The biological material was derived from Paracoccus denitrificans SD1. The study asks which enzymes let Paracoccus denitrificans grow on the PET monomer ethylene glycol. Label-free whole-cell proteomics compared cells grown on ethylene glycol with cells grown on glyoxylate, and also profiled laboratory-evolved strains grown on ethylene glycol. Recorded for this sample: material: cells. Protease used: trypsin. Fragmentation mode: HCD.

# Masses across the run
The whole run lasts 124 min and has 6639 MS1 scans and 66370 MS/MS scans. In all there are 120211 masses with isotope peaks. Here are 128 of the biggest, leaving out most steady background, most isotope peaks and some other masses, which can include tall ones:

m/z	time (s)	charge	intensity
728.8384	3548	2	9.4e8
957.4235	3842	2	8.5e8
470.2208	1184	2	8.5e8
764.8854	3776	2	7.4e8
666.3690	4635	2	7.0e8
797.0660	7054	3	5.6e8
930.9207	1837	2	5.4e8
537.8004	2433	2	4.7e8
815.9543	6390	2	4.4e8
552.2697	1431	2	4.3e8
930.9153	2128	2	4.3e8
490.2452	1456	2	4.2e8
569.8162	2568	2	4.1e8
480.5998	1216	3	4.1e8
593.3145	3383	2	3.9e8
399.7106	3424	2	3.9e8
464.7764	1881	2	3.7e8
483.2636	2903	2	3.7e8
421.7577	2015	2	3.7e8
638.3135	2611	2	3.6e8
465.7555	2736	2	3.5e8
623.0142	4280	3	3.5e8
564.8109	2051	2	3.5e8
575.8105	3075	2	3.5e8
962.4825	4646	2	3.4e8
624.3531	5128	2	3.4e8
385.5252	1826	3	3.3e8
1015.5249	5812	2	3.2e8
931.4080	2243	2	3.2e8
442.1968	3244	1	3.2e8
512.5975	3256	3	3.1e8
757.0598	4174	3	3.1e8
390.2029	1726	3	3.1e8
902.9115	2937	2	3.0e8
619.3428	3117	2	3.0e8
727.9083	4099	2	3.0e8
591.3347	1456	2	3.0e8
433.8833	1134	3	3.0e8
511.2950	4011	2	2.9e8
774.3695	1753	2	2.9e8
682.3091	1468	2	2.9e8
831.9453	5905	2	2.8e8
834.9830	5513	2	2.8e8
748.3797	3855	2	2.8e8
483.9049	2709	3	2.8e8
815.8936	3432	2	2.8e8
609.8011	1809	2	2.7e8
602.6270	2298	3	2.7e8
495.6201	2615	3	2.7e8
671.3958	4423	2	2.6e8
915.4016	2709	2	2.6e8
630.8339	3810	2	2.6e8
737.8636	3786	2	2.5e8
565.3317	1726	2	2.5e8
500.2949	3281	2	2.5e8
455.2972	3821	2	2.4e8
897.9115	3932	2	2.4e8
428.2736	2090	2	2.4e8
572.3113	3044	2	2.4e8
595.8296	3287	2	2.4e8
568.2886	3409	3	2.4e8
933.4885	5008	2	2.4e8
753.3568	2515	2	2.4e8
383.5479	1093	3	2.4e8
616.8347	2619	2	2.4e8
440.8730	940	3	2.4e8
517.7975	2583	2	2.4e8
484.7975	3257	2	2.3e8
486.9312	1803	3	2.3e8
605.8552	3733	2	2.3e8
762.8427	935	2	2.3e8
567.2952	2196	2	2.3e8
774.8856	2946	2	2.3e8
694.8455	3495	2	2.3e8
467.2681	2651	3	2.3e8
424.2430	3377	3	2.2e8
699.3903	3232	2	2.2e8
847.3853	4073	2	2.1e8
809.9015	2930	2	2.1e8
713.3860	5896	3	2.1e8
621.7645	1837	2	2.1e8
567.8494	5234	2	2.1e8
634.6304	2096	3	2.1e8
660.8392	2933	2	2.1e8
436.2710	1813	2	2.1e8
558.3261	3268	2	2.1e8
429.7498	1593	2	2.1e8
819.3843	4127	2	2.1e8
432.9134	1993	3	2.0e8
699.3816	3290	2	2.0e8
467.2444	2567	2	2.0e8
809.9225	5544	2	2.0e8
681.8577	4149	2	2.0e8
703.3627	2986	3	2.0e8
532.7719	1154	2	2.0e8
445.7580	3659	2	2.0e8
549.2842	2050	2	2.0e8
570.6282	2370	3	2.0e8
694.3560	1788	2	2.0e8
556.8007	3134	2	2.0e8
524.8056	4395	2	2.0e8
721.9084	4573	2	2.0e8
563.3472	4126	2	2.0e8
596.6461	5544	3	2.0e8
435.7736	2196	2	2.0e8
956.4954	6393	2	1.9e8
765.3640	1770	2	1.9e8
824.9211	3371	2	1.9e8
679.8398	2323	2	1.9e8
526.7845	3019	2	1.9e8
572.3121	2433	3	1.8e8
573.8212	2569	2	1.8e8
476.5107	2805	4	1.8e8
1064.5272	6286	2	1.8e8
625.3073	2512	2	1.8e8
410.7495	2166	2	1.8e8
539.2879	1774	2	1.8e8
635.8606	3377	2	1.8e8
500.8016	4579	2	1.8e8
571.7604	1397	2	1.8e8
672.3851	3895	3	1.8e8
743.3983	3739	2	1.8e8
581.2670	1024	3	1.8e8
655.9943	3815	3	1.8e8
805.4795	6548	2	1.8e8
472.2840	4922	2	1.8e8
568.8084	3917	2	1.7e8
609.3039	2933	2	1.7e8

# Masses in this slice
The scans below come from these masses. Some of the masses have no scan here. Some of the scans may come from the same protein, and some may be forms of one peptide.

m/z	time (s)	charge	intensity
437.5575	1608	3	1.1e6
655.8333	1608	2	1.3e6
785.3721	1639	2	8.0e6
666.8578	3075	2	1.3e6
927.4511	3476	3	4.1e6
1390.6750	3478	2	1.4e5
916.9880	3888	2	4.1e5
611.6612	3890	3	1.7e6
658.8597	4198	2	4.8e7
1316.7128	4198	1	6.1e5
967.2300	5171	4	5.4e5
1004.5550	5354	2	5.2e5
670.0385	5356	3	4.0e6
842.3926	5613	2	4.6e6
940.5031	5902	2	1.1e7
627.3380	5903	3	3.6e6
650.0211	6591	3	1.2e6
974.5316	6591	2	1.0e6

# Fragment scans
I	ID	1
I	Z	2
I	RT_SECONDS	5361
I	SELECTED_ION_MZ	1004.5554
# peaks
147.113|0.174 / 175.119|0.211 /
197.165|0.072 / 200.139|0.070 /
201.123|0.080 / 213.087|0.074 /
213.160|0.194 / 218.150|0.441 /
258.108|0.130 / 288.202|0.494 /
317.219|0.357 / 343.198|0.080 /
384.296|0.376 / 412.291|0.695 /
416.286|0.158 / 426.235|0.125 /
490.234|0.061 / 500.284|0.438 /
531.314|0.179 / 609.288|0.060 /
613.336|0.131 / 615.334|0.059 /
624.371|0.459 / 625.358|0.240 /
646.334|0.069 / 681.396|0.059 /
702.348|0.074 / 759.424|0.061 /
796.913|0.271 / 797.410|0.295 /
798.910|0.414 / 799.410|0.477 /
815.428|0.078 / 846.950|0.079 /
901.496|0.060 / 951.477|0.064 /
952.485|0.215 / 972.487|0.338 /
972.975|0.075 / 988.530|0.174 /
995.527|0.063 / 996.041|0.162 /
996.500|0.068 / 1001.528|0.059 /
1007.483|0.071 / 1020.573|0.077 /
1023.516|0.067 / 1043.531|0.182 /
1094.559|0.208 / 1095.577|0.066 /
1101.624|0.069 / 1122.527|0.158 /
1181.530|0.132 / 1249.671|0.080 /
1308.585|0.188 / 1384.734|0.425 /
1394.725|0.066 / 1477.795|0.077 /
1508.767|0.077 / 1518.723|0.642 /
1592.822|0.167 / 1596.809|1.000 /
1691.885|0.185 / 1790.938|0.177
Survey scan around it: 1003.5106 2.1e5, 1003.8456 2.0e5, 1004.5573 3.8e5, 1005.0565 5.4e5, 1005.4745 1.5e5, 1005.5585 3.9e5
Interpretation: KLGLPDGPELSAAIDDVVAK, 0.99
Fragment matches: y1 147.113; y2-H2O 200.139; y2-NH3 201.123; int PD 213.087; y2 218.150; y3 317.219; int LSAA 343.198; a4 384.296; b4 412.291; y4 416.286; y5 531.314; int PDGPEL 609.288; b6 624.371; y6 646.334; b7 681.396; y7 759.424; b16²⁺ 796.913; b16²⁺ 13C 797.410; y16²⁺ 798.910; y16²⁺ 13C 799.410; y9 901.496; y10 988.530; precursor-NH3²⁺ 996.041; b10 1020.573; y11 1101.624; b13 1249.671; y14 1384.734; b15 1477.795; b16 1592.822; y16 1596.809; b17 1691.885; b18 1790.938
Likely co-fragmented peptide: VLVSTDWLAAHLSDPDLR, charge 2, m/z 1004.53; its peaks: y1 175.119; b2 213.160; y2 288.202; y4 500.284; b6 615.334; y7 815.428; y8 952.485; y9 1023.516; y10 1094.559; b14 1508.767

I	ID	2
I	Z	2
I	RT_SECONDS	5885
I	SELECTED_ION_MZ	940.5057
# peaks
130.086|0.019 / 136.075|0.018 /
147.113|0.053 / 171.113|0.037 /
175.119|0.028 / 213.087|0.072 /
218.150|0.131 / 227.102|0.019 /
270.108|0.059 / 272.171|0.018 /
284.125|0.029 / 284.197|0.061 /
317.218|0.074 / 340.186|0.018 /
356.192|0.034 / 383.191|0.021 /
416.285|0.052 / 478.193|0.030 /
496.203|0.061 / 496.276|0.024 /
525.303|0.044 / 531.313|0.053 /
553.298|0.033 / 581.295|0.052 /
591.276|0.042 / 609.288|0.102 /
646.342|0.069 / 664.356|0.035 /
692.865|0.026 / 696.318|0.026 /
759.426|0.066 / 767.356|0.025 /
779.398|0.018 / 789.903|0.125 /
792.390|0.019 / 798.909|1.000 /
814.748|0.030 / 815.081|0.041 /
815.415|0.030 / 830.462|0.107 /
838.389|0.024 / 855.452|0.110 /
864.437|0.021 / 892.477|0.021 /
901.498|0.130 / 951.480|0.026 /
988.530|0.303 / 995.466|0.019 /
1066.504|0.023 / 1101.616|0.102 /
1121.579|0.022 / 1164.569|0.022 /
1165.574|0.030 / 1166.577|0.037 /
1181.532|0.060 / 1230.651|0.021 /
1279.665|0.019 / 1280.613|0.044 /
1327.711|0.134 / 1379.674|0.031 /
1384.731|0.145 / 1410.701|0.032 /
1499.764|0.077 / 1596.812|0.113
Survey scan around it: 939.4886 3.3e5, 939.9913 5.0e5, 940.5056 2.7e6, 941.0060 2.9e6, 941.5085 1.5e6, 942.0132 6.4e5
Compared with scan 1, this peptide measures about 128.10 Da lighter. Recurring here: that scan's y6, y7, y9, y10, y11, y14, y16 and y16²⁺. Moved by the same mass: scan 1's b4 to 284.197 (b3 here), b6 to 496.276 (b5 here), b7 to 553.298 (b6 here), b10 to 892.477 (b9 here), b13 to 1121.579 (b12 here).
Interpretation: LGLPDGPELSAAIDDVVAK, 0.99
Fragment matches: y1-NH3 130.086; y1 147.113; b2 171.113; int PD 213.087; y2 218.150; int PE 227.102; int PDG 270.108; int GPE 284.125; b3 284.197; y3 317.218; int PEL 340.186; int GLPD 383.191; y4 416.285; int PDGPE 496.203; b5 496.276; a6 525.303; y5 531.313; b6 553.298; int PDGPEL 609.288; y6 646.342; y13²⁺ 664.356; y14²⁺ 692.865; y7 759.426; b8 779.398; y16-H2O²⁺ 789.903; y16²⁺ 798.909; y8 830.462; y17²⁺ 855.452; b9 892.477; y9 901.498; y10 988.530; y11 1101.616; b12 1121.579; y12 1230.651; y13 1327.711; y14 1384.731; y15 1499.764; y16 1596.812

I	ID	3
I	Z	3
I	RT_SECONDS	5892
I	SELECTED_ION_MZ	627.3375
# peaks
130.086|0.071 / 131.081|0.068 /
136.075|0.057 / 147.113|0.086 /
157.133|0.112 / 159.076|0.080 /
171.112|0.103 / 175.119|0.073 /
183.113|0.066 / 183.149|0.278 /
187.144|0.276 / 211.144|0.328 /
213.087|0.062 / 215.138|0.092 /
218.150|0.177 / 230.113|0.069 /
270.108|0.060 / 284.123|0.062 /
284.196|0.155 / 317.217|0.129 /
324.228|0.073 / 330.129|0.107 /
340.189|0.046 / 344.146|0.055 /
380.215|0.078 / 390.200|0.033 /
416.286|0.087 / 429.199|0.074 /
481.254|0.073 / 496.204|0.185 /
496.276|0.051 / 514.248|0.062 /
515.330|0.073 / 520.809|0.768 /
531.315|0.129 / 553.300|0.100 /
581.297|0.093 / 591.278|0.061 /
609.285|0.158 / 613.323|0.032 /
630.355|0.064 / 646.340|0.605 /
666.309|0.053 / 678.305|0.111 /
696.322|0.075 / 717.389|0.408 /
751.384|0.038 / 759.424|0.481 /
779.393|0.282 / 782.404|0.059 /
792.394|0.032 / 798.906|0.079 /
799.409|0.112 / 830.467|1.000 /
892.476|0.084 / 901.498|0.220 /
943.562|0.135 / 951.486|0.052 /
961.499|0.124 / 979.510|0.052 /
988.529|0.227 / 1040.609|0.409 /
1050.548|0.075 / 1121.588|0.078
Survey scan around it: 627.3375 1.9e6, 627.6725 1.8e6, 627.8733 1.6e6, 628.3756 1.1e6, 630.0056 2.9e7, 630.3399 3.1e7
Same neutral mass as scan 2, at another charge and at about the same time. Shared peaks include scan 2's y4, y5, y6, y7, y8, y9, y10 and y16²⁺.
Interpretation: LGLPDGPELSAAIDDVVAK, 0.99
Fragment matches: y1-NH3 130.086; int SA-CO 131.081; y1 147.113; int SA 159.076; b2 171.112; int LP-CO 183.149; int LP 211.144; int PD 213.087; y2 218.150; int SAA 230.113; int PDG 270.108; int GPE 284.123; b3 284.196; y3 317.217; int DDV 330.129; int PEL 340.189; int IDD 344.146; y7²⁺ 380.215; y4 416.286; int DDVV 429.199; int PDGPE 496.204; b5 496.276; y5 531.315; b6 553.300; int PDGPEL 609.285; y6 646.340; y7 759.424; b8 779.393; y16²⁺ 798.906; y16²⁺ 13C 799.409; y8 830.467; b9 892.476; y9 901.498; b10-H2O 961.499; b10 979.510; y10 988.529; b11 1050.548; b12 1121.588
Likely co-fragmented peptide: TLPLISDILNR, charge 2, m/z 627.87; its peaks: y1 175.119; b2 215.138; y4 515.330; y5 630.355; y6 717.389; y8 943.562; y9 1040.609

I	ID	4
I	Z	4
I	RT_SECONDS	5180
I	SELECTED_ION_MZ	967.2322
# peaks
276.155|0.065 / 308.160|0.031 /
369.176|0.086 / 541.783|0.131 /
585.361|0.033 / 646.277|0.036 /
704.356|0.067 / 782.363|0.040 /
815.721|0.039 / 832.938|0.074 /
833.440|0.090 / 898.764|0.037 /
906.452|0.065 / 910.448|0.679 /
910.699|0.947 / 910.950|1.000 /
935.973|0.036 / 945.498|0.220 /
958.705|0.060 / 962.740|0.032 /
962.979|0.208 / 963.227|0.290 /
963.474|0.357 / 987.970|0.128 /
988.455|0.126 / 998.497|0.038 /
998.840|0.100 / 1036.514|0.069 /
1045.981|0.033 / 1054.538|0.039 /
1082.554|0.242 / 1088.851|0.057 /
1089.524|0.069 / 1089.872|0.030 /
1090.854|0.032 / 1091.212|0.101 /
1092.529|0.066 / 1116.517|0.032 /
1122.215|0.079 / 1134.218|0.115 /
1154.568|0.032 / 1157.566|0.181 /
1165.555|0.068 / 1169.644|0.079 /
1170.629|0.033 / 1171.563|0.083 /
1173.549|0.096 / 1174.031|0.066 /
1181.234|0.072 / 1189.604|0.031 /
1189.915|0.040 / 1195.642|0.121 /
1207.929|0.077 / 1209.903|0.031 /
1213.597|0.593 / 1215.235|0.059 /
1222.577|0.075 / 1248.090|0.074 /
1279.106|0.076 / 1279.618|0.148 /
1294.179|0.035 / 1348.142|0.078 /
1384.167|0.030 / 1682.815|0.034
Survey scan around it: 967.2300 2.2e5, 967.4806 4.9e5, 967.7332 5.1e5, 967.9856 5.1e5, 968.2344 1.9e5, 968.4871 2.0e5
Interpretation: unknown

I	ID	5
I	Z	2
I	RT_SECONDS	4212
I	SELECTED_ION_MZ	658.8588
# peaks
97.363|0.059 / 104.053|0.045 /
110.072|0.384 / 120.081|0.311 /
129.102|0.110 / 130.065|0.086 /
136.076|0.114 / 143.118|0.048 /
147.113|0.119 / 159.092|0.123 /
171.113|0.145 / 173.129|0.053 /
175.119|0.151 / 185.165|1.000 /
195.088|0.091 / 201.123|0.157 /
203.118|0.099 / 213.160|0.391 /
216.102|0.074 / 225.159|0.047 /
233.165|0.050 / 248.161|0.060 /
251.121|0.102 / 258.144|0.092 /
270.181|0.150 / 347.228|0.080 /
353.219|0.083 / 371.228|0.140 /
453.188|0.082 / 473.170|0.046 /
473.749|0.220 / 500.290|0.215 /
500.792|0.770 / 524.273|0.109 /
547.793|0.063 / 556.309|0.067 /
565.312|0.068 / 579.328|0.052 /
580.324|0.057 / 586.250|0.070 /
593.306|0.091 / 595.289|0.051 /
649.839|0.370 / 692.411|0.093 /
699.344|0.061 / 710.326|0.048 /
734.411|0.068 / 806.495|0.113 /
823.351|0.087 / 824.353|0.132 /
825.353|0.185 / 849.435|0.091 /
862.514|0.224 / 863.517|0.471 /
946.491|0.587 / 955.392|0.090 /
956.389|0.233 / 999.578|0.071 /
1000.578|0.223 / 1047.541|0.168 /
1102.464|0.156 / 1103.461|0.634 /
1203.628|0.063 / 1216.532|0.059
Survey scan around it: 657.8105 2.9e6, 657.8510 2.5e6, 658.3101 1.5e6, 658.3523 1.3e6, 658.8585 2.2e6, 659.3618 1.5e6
Interpretation: LGVTPDMELLTK, 0.99
Fragment matches: immonium M 104.053; y1-H2O 129.102; a2 143.118; y1 147.113; b2 171.113; y2 248.161; int GVT 258.144; b3 270.181; b4-H2O 353.219; b4 371.228; int PDME 473.170; y8²⁺ 473.749; y9²⁺ 524.273; int PDMEL 586.250; y6 734.411; y7 849.435; y8 946.491; y9 1047.541; y11 1203.628
Likely co-fragmented peptide: WEHGLLQYLR, charge 2, m/z 657.85; its peaks: y1 175.119; b3 453.188; y4 579.328; y5 692.411; y7 862.514; y8 999.578

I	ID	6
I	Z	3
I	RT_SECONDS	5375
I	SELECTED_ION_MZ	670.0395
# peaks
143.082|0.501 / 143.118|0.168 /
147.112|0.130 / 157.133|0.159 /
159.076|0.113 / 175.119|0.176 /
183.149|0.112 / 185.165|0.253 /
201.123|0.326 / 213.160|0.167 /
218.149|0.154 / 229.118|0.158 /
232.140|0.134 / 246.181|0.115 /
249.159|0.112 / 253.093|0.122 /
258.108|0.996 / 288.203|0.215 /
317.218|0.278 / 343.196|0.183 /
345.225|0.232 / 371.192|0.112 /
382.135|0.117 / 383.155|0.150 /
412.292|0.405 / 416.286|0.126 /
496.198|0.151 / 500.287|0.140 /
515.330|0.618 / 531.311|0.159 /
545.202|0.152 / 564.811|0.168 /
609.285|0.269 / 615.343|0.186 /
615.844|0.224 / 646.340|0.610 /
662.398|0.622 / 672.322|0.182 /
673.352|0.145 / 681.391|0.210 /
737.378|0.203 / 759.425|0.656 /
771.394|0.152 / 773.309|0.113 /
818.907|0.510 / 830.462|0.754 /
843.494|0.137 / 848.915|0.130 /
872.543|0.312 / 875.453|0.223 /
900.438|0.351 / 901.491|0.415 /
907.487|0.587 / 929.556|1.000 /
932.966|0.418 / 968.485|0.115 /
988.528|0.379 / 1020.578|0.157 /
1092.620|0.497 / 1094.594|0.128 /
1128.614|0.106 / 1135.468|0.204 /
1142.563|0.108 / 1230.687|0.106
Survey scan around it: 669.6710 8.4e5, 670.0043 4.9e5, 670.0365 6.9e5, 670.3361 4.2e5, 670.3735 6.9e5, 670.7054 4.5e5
The same neutral mass as scan 1, in a different charge state and at about the same time. Shared peaks include that scan's y2, y3, y4, y5, y6, y7, y9 and y10.
Interpretation: KLGLPDGPELSAAIDDVVAK, 0.99
Fragment matches: y1 147.112; y2-NH3 201.123; y2 218.149; y3 317.218; int LSAA 343.196; b4 412.292; y4 416.286; y5 531.311; int PDGPEL 609.285; y6 646.340; b7 681.391; y7 759.425; y8 830.462; y18-NH3²⁺ 875.453; y9 901.491; b9 907.487; y10 988.528; b10 1020.578
Likely co-fragmented peptide: AADLYEDHYGPIFGILGR, charge 3, m/z 669.67; its peaks: b2 143.082; y1 175.119; y2 232.140; b3 258.108; y3 345.225; b4 371.192; y5 515.330; y6 662.398; y9 929.556; y10 1092.620; b10 1135.468

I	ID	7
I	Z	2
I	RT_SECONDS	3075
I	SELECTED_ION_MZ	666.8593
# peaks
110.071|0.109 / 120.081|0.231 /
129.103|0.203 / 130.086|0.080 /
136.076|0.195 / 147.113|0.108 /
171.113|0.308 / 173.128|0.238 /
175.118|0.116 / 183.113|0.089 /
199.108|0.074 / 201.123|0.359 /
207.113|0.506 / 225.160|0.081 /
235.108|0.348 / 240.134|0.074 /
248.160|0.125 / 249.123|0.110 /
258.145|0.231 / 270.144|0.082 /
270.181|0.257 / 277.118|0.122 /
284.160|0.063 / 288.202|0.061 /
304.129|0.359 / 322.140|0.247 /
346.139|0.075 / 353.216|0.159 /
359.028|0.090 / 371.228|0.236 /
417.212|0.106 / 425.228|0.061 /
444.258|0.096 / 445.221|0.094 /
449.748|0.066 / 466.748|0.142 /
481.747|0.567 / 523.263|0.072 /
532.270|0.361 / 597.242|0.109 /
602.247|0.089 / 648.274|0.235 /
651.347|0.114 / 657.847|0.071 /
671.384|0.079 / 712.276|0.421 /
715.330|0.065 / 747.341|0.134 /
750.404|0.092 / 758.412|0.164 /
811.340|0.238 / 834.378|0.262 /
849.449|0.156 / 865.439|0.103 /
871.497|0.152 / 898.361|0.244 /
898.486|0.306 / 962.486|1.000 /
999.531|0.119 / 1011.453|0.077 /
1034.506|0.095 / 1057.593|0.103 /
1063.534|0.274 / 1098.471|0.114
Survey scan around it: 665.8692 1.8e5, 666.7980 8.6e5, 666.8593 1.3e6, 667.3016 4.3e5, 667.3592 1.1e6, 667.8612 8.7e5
Against scan 5, this peptide measures about 16.00 Da heavier. The peaks in common include scan 5's b2, b3, b4, y1 and y2. Shifted by that mass, divided by the ion's charge: that scan's y6 to 750.404, y7 to 865.439, y8 to 962.486, y8²⁺ to 481.747, y9 to 1063.534.
Interpretation: LGVTPDM[+15.9949]ELLTK, 0.99
Fragment matches: y1-H2O 129.103; y1-NH3 130.086; y1 147.113; b2 171.113; int GVT-H2O 240.134; y2 248.160; int GVT 258.145; b3 270.181; b4-H2O 353.216; b4 371.228; y8-CH4SO²⁺ 449.748; y8²⁺ 481.747; y9-H2O²⁺ 523.263; y9²⁺ 532.270; int PDM[+15.9949]EL 602.247; precursor-H2O²⁺ 657.847; int PDM[+15.9949]ELL 715.330; y6 750.404; y7 865.439; y8-CH4SO 898.486; y8 962.486; y9-CH4SO 999.531; y9 1063.534

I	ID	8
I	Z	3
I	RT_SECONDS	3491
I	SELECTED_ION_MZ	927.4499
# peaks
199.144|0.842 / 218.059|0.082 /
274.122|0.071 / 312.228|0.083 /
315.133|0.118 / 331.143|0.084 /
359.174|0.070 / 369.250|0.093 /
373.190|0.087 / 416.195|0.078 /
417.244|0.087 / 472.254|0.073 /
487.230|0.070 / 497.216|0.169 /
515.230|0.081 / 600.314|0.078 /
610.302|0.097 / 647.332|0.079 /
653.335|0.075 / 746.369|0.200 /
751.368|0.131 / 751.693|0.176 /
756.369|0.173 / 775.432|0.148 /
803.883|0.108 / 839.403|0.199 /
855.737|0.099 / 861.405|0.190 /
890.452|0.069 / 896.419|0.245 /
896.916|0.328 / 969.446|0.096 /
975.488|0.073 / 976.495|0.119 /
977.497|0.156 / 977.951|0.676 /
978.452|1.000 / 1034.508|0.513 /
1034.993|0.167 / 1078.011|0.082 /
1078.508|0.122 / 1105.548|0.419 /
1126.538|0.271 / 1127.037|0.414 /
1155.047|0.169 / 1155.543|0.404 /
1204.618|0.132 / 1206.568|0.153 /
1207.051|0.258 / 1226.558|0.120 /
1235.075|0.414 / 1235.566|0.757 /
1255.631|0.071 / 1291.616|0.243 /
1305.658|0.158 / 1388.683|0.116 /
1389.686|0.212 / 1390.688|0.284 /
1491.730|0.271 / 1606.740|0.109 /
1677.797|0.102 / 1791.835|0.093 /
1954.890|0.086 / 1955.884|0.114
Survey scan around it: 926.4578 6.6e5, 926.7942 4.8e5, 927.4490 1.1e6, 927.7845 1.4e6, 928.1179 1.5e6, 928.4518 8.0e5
Interpretation: VVIGCGPSIYNADGETVAGSDKTELER, 0.90
Fragment matches: b2 199.144; int GCG 218.059; int IGC 274.122; b3 312.228; int IGCG 331.143; b4 369.250; int VIGC 373.190; y3 417.244; b5 472.254; y5 647.332; y12²⁺ 653.335; y14²⁺ 746.369; y6 775.432; y15²⁺ 803.883; y16²⁺ 839.403; y25³⁺ 861.405; y7 890.452; y17²⁺ 896.419; y17²⁺ 13C 896.916; y18-NH3²⁺ 969.446; y8 977.497; y18²⁺ 977.951; y18²⁺ 13C 978.452; y9 1034.508; y20²⁺ 1078.011; y20²⁺ 13C 1078.508; y10 1105.548; y21²⁺ 1126.538; y21²⁺ 13C 1127.037; y22²⁺ 1155.047; y22²⁺ 13C 1155.543; y11 1204.618; y23²⁺ 1206.568; y24-NH3²⁺ 1226.558; y24²⁺ 1235.075; y24²⁺ 13C 1235.566; y25²⁺ 1291.616; y12 1305.658; y14 1491.730; y15 1606.740; y16 1677.797; y17 1791.835; y18 1954.890; y18 13C 1955.884

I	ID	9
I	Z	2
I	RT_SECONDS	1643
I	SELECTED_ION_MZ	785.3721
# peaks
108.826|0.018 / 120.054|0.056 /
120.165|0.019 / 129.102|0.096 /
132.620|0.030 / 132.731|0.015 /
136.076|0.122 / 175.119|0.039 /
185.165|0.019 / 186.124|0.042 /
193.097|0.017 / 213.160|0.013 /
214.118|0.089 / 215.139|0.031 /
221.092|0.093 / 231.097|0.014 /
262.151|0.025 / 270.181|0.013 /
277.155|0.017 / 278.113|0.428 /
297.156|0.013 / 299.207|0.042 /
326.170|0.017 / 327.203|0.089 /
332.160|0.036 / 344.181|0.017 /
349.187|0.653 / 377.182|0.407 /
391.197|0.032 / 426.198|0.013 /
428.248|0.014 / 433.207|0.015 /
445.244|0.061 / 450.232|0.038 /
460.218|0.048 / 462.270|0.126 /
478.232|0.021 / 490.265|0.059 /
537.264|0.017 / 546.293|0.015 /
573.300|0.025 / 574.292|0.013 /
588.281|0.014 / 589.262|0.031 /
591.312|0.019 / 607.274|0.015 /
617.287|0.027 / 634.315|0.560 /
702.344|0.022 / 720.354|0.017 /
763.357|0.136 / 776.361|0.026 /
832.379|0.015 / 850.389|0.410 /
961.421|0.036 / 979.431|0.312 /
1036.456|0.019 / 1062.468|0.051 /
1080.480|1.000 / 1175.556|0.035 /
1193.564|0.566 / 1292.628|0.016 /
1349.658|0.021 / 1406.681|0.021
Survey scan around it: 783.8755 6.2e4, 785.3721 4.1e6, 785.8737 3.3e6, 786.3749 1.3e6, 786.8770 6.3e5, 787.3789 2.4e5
Interpretation: no confident match

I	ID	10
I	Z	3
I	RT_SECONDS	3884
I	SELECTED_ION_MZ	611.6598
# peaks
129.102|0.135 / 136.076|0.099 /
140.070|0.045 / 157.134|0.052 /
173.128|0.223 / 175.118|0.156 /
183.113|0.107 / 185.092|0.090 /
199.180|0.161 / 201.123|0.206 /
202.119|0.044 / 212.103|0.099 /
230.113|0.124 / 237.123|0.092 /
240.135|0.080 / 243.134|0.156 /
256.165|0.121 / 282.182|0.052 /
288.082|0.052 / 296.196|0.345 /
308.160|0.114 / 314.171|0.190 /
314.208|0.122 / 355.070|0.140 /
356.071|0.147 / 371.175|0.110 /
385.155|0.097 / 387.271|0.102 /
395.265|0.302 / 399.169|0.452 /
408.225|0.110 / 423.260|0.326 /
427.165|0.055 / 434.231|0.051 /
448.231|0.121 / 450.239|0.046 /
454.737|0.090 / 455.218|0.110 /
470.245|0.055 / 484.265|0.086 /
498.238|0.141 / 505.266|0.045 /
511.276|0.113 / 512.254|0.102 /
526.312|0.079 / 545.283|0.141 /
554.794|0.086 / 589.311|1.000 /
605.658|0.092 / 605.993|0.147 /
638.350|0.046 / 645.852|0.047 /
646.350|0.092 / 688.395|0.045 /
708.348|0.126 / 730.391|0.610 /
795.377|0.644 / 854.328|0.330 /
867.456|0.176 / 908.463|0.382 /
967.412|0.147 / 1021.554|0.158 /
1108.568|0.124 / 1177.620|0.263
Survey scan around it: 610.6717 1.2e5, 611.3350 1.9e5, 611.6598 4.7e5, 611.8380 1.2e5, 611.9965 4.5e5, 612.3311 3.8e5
Interpretation: QTLEAIPAAAHPMDVLR, 0.99
Fragment matches: y1 175.118; a2 202.119; b2-H2O 212.103; b2 230.113; int PAA 240.135; int AIP 282.182; int LEA 314.171; y3 387.271; y7²⁺ 434.231; int PAAAH 448.231; b4-NH3 455.218; y9²⁺ 505.266; int PAAAHP 545.283; y11²⁺ 589.311; precursor-H2O³⁺ 605.658; precursor-H2O³⁺ 13C 605.993; b6-H2O 638.350; y12²⁺ 645.852; y6 730.391; y7 867.456; y11 1177.620

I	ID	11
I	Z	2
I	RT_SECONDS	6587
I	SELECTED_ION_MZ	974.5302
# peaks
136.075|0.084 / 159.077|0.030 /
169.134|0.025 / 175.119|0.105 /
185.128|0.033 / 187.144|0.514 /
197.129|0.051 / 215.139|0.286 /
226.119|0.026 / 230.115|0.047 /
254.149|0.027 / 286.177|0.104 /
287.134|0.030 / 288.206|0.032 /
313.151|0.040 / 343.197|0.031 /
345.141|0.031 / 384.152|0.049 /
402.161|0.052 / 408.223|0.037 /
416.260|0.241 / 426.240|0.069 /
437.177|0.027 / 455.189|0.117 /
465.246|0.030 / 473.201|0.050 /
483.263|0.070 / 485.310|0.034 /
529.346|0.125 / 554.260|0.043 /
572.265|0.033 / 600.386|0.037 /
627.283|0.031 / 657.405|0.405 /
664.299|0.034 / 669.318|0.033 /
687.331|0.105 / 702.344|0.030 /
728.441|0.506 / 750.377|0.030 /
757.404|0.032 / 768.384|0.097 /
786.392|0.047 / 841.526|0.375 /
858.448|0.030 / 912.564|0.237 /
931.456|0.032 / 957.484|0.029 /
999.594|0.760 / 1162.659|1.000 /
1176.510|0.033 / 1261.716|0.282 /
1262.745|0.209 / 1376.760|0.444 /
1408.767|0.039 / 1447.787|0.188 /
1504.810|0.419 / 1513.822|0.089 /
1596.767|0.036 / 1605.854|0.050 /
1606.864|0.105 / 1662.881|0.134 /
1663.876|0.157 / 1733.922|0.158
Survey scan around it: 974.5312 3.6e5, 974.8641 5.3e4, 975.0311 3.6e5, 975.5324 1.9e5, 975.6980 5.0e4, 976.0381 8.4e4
Interpretation: TIAGTGADVYSAIAGAIGALR, 0.99
Fragment matches: immonium Y 136.075; int GT 159.077; y1 175.119; int IA 185.128; a2 187.144; b2-H2O 197.129; b2 215.139; int AGT 230.115; b3 286.177; int AGTG 287.134; y2 288.206; b4 343.197; int TGAD 345.141; y4 416.260; b5-H2O 426.240; b6-H2O 483.263; y5 529.346; y6 600.386; y7 657.405; b8-H2O 669.318; b8 687.331; y8 728.441; b9-H2O 768.384; b9 786.392; y9 841.526; y19-H2O²⁺ 858.448; y10 912.564; b10-H2O 931.456; y11 999.594; y12 1162.659; y13 1261.716; y14 1376.760; y15 1447.787; y16 1504.810; y17 1605.854; y18 1662.881; y18 13C 1663.876; y19 1733.922

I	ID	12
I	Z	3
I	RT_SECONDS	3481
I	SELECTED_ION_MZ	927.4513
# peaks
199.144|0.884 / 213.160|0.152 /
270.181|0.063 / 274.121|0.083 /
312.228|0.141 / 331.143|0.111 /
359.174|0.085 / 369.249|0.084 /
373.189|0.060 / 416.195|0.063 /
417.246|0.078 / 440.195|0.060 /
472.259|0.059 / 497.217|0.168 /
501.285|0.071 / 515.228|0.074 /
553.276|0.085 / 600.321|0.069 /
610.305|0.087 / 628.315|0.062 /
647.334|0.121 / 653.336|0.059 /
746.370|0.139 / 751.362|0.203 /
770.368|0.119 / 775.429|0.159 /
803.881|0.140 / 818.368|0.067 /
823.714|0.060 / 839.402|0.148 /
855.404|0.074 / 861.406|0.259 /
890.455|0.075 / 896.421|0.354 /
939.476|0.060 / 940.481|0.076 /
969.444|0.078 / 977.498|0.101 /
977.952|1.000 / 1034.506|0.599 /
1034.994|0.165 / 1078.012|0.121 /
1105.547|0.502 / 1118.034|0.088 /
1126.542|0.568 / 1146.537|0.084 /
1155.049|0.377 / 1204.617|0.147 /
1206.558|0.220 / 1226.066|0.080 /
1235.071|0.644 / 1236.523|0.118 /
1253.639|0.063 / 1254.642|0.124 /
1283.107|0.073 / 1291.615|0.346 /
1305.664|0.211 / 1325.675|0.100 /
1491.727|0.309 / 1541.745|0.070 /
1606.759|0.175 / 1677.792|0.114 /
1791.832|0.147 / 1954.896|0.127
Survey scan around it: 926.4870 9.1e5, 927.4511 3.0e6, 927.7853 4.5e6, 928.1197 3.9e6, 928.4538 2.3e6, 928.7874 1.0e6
Same precursor as scan 8 and at about the same time. The peaks in common include that scan's y18²⁺, y20²⁺, y21²⁺, y22²⁺, y23²⁺, y24²⁺, y25²⁺ and y25³⁺.
Interpretation: VVIGCGPSIYNADGETVAGSDKTELER, 0.90
Fragment matches: b2 199.144; int VI 213.160; int VIG 270.181; int IGC 274.121; b3 312.228; int IGCG 331.143; b4 369.249; int VIGC 373.189; y3 417.246; b5 472.259; y10²⁺ 553.276; y5 647.334; y12²⁺ 653.336; y14²⁺ 746.370; y6 775.429; y15²⁺ 803.881; y24³⁺ 823.714; y16²⁺ 839.402; y25³⁺ 861.406; y7 890.455; y17²⁺ 896.421; y18-NH3²⁺ 969.444; y8 977.498; y18²⁺ 977.952; y9 1034.506; y20²⁺ 1078.012; y10 1105.547; b23²⁺ 1118.034; y21²⁺ 1126.542; y22-NH3²⁺ 1146.537; y22²⁺ 1155.049; y11 1204.617; y23²⁺ 1206.558; y24-H2O²⁺ 1226.066; y24²⁺ 1235.071; y25²⁺ 1291.615; y12 1305.664; y14 1491.727; y15 1606.759; y16 1677.792; y17 1791.832; y18 1954.896

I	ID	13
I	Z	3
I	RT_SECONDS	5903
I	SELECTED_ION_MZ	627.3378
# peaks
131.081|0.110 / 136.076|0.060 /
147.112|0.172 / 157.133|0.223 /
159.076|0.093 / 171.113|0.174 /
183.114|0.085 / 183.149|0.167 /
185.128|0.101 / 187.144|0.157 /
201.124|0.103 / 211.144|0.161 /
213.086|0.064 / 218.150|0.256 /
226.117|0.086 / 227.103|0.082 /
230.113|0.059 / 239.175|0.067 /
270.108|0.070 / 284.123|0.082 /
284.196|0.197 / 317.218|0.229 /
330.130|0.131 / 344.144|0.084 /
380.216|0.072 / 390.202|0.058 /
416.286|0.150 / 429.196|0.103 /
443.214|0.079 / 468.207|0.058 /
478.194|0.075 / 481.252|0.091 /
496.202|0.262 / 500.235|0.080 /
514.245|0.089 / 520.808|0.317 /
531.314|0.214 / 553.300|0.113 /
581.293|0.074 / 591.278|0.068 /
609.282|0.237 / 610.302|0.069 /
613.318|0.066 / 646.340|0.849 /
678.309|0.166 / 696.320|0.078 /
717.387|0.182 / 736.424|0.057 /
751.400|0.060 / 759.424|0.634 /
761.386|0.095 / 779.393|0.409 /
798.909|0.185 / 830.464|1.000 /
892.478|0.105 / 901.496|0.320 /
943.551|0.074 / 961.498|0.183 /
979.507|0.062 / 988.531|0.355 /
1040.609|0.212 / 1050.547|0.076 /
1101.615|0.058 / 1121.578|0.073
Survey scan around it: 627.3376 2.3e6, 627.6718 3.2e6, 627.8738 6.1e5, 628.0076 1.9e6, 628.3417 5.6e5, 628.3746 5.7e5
Same precursor as scan 3 and at about the same time. Shared peaks include that scan's y5, y6, y7, y7²⁺, y8, y9, y10 and y16²⁺.
Interpretation: LGLPDGPELSAAIDDVVAK, 0.99
Fragment matches: int SA-CO 131.081; y1 147.112; int AI-CO 157.133; int SA 159.076; b2 171.113; int LP-CO 183.149; int AI 185.128; y2-NH3 201.124; int LP 211.144; int PD 213.086; y2 218.150; int PE 227.103; int SAA 230.113; int PDG 270.108; int GPE 284.123; b3 284.196; y3 317.218; int DDV 330.130; int IDD 344.144; y7²⁺ 380.216; y4 416.286; int DDVV 429.196; int IDDV 443.214; int PDGPE 496.202; y5 531.314; b6 553.300; y6 646.340; a8 751.400; y7 759.424; b8-H2O 761.386; b8 779.393; y16²⁺ 798.909; y8 830.464; b9 892.478; y9 901.496; b10-H2O 961.498; b10 979.507; y10 988.531; b11 1050.547; y11 1101.615; b12 1121.578

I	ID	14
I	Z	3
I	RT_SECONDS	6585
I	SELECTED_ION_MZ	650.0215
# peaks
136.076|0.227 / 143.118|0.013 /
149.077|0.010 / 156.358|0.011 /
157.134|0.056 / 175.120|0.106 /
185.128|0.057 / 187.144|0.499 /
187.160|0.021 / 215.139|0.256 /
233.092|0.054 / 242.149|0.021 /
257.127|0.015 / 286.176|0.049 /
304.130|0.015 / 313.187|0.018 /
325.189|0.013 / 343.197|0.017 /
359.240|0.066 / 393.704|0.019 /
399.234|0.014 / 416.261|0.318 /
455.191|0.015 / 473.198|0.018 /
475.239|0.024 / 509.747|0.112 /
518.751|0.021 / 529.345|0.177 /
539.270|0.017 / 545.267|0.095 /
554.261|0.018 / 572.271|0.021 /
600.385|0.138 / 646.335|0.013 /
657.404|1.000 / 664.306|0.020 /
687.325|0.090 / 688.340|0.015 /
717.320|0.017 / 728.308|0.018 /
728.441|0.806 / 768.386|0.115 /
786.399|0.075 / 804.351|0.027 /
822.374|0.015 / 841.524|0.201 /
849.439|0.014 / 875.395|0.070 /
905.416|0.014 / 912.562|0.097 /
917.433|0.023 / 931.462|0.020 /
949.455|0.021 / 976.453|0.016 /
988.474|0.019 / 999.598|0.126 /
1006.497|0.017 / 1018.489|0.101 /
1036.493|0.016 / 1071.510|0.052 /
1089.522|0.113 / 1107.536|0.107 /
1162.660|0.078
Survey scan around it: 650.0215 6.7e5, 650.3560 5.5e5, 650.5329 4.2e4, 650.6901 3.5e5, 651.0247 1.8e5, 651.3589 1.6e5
The same neutral mass as scan 11, at another charge and at about the same time. The peaks in common include that scan's y5, y6, y7, y8, y9, y10, y11 and y12.
Interpretation: TIAGTGADVYSAIAGAIGALR, 0.99
Fragment matches: immonium Y 136.076; int IA-CO 157.134; y1 175.120; int IA 185.128; a2 187.144; b2 215.139; int IAG 242.149; b3 286.176; int AIAG 313.187; b4-H2O 325.189; b4 343.197; y3 359.240; y4-NH3 399.234; y4 416.261; y5 529.345; y6 600.385; y7 657.404; b8 687.325; y8 728.441; b9-H2O 768.386; b9 786.399; y9 841.524; y10 912.562; b10 949.455; y11 999.598; b11-H2O 1018.489; b11 1036.493; b12-H2O 1089.522; b12 1107.536; y12 1162.660

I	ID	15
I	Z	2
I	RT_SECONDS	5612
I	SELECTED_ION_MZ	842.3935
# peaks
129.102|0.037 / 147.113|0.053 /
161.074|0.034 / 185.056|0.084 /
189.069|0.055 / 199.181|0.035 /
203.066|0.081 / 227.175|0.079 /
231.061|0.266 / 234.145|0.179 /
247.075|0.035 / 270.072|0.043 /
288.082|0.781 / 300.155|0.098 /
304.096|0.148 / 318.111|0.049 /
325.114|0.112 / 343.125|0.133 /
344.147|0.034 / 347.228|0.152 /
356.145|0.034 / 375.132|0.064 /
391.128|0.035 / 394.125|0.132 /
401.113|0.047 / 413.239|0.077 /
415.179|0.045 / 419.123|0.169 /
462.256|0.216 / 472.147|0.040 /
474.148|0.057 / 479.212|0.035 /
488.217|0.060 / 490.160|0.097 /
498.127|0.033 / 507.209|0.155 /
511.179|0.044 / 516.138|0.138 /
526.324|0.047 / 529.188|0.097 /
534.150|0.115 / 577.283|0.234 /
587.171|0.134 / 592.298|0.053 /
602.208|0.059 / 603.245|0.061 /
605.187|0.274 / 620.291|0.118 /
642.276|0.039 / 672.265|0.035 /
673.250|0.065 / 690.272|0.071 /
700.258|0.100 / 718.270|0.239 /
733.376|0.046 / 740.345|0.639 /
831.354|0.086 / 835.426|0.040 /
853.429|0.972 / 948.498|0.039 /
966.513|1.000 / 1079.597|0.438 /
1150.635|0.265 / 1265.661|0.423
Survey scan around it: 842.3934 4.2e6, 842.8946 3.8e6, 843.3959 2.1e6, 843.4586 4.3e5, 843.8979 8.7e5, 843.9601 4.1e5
Interpretation: none found

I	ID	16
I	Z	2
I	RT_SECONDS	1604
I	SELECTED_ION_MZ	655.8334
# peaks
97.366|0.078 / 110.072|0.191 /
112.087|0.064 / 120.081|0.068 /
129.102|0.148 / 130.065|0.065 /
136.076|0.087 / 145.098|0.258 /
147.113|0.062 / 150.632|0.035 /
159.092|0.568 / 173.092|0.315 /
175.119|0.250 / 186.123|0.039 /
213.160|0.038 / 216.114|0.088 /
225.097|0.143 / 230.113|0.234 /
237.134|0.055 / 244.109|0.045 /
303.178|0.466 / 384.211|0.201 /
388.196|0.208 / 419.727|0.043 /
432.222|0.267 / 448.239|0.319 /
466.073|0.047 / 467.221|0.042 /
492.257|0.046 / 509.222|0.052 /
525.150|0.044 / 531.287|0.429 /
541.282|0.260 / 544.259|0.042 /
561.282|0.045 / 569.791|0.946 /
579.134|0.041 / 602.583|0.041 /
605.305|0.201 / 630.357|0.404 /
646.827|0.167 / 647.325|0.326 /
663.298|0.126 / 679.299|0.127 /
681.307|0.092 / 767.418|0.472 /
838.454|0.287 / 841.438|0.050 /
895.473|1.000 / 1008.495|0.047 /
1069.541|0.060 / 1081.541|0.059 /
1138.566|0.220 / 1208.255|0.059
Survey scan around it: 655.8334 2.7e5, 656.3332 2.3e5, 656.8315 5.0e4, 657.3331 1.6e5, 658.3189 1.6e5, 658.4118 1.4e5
Interpretation: TAGWGAHVVEQR, 0.99
Fragment matches: immonium H 110.072; immonium R-NH3 112.087; a2 145.098; immonium W 159.092; b2 173.092; y1 175.119; int GW-CO 216.114; b3 230.113; int HV 237.134; int GW 244.109; y2 303.178; y6²⁺ 384.211; y7²⁺ 419.727; y3 432.222; y8²⁺ 448.239; y4 531.287; y9²⁺ 541.282; b6 544.259; y10-NH3²⁺ 561.282; y10²⁺ 569.791; y11²⁺ 605.305; y5 630.357; precursor-H2O²⁺ 646.827; precursor-NH3²⁺ 647.325; b7-H2O 663.298; b7 681.307; y6 767.418; y7 838.454; y8 895.473; b10 1008.495; y9 1081.541; y10 1138.566

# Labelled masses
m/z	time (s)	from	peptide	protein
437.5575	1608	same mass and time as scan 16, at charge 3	TAGWGAHVVEQR	Citrate synthase (A1B1Q7)
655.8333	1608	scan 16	TAGWGAHVVEQR	Citrate synthase (A1B1Q7)
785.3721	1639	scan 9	unknown	-
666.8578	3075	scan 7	LGVTPDM[+15.9949]ELLTK	DUF2853 family protein (A1B5H7)
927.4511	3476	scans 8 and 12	VVIGCGPSIYNADGETVAGSDKTELER	DUF2853 family protein (A1B5H7)
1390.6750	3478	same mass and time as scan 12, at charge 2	VVIGCGPSIYNADGETVAGSDKTELER	DUF2853 family protein (A1B5H7)
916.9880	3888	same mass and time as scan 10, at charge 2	QTLEAIPAAAHPMDVLR	Citrate synthase (A1B1Q7)
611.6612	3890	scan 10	QTLEAIPAAAHPMDVLR	Citrate synthase (A1B1Q7)
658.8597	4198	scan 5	LGVTPDMELLTK	DUF2853 family protein (A1B5H7)
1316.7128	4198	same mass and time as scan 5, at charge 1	LGVTPDMELLTK	DUF2853 family protein (A1B5H7)
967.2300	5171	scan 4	unknown	-
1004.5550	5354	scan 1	KLGLPDGPELSAAIDDVVAK	DUF2853 family protein (A1B5H7)
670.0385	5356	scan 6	KLGLPDGPELSAAIDDVVAK	DUF2853 family protein (A1B5H7)
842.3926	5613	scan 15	unknown	-
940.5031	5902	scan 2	LGLPDGPELSAAIDDVVAK	DUF2853 family protein (A1B5H7)
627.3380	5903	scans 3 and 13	LGLPDGPELSAAIDDVVAK	DUF2853 family protein (A1B5H7)
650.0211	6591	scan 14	TIAGTGADVYSAIAGAIGALR	Citrate synthase (A1B1Q7)
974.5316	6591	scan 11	TIAGTGADVYSAIAGAIGALR	Citrate synthase (A1B1Q7)

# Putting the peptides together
- Scans 1, 2, 3, 5, 6, 7, 8, 12 and 13: 4 peptides of DUF2853 family protein (Pden_2684, A1B5H7). These scans cover residues 19-57 and 66-85 of its 113 residues.
- Scans 10, 11, 14 and 16: 3 peptides of Citrate synthase (Pden_1347, A1B1Q7). These scans cover residues 87-103, 203-223 and 343-354 of its 389 residues.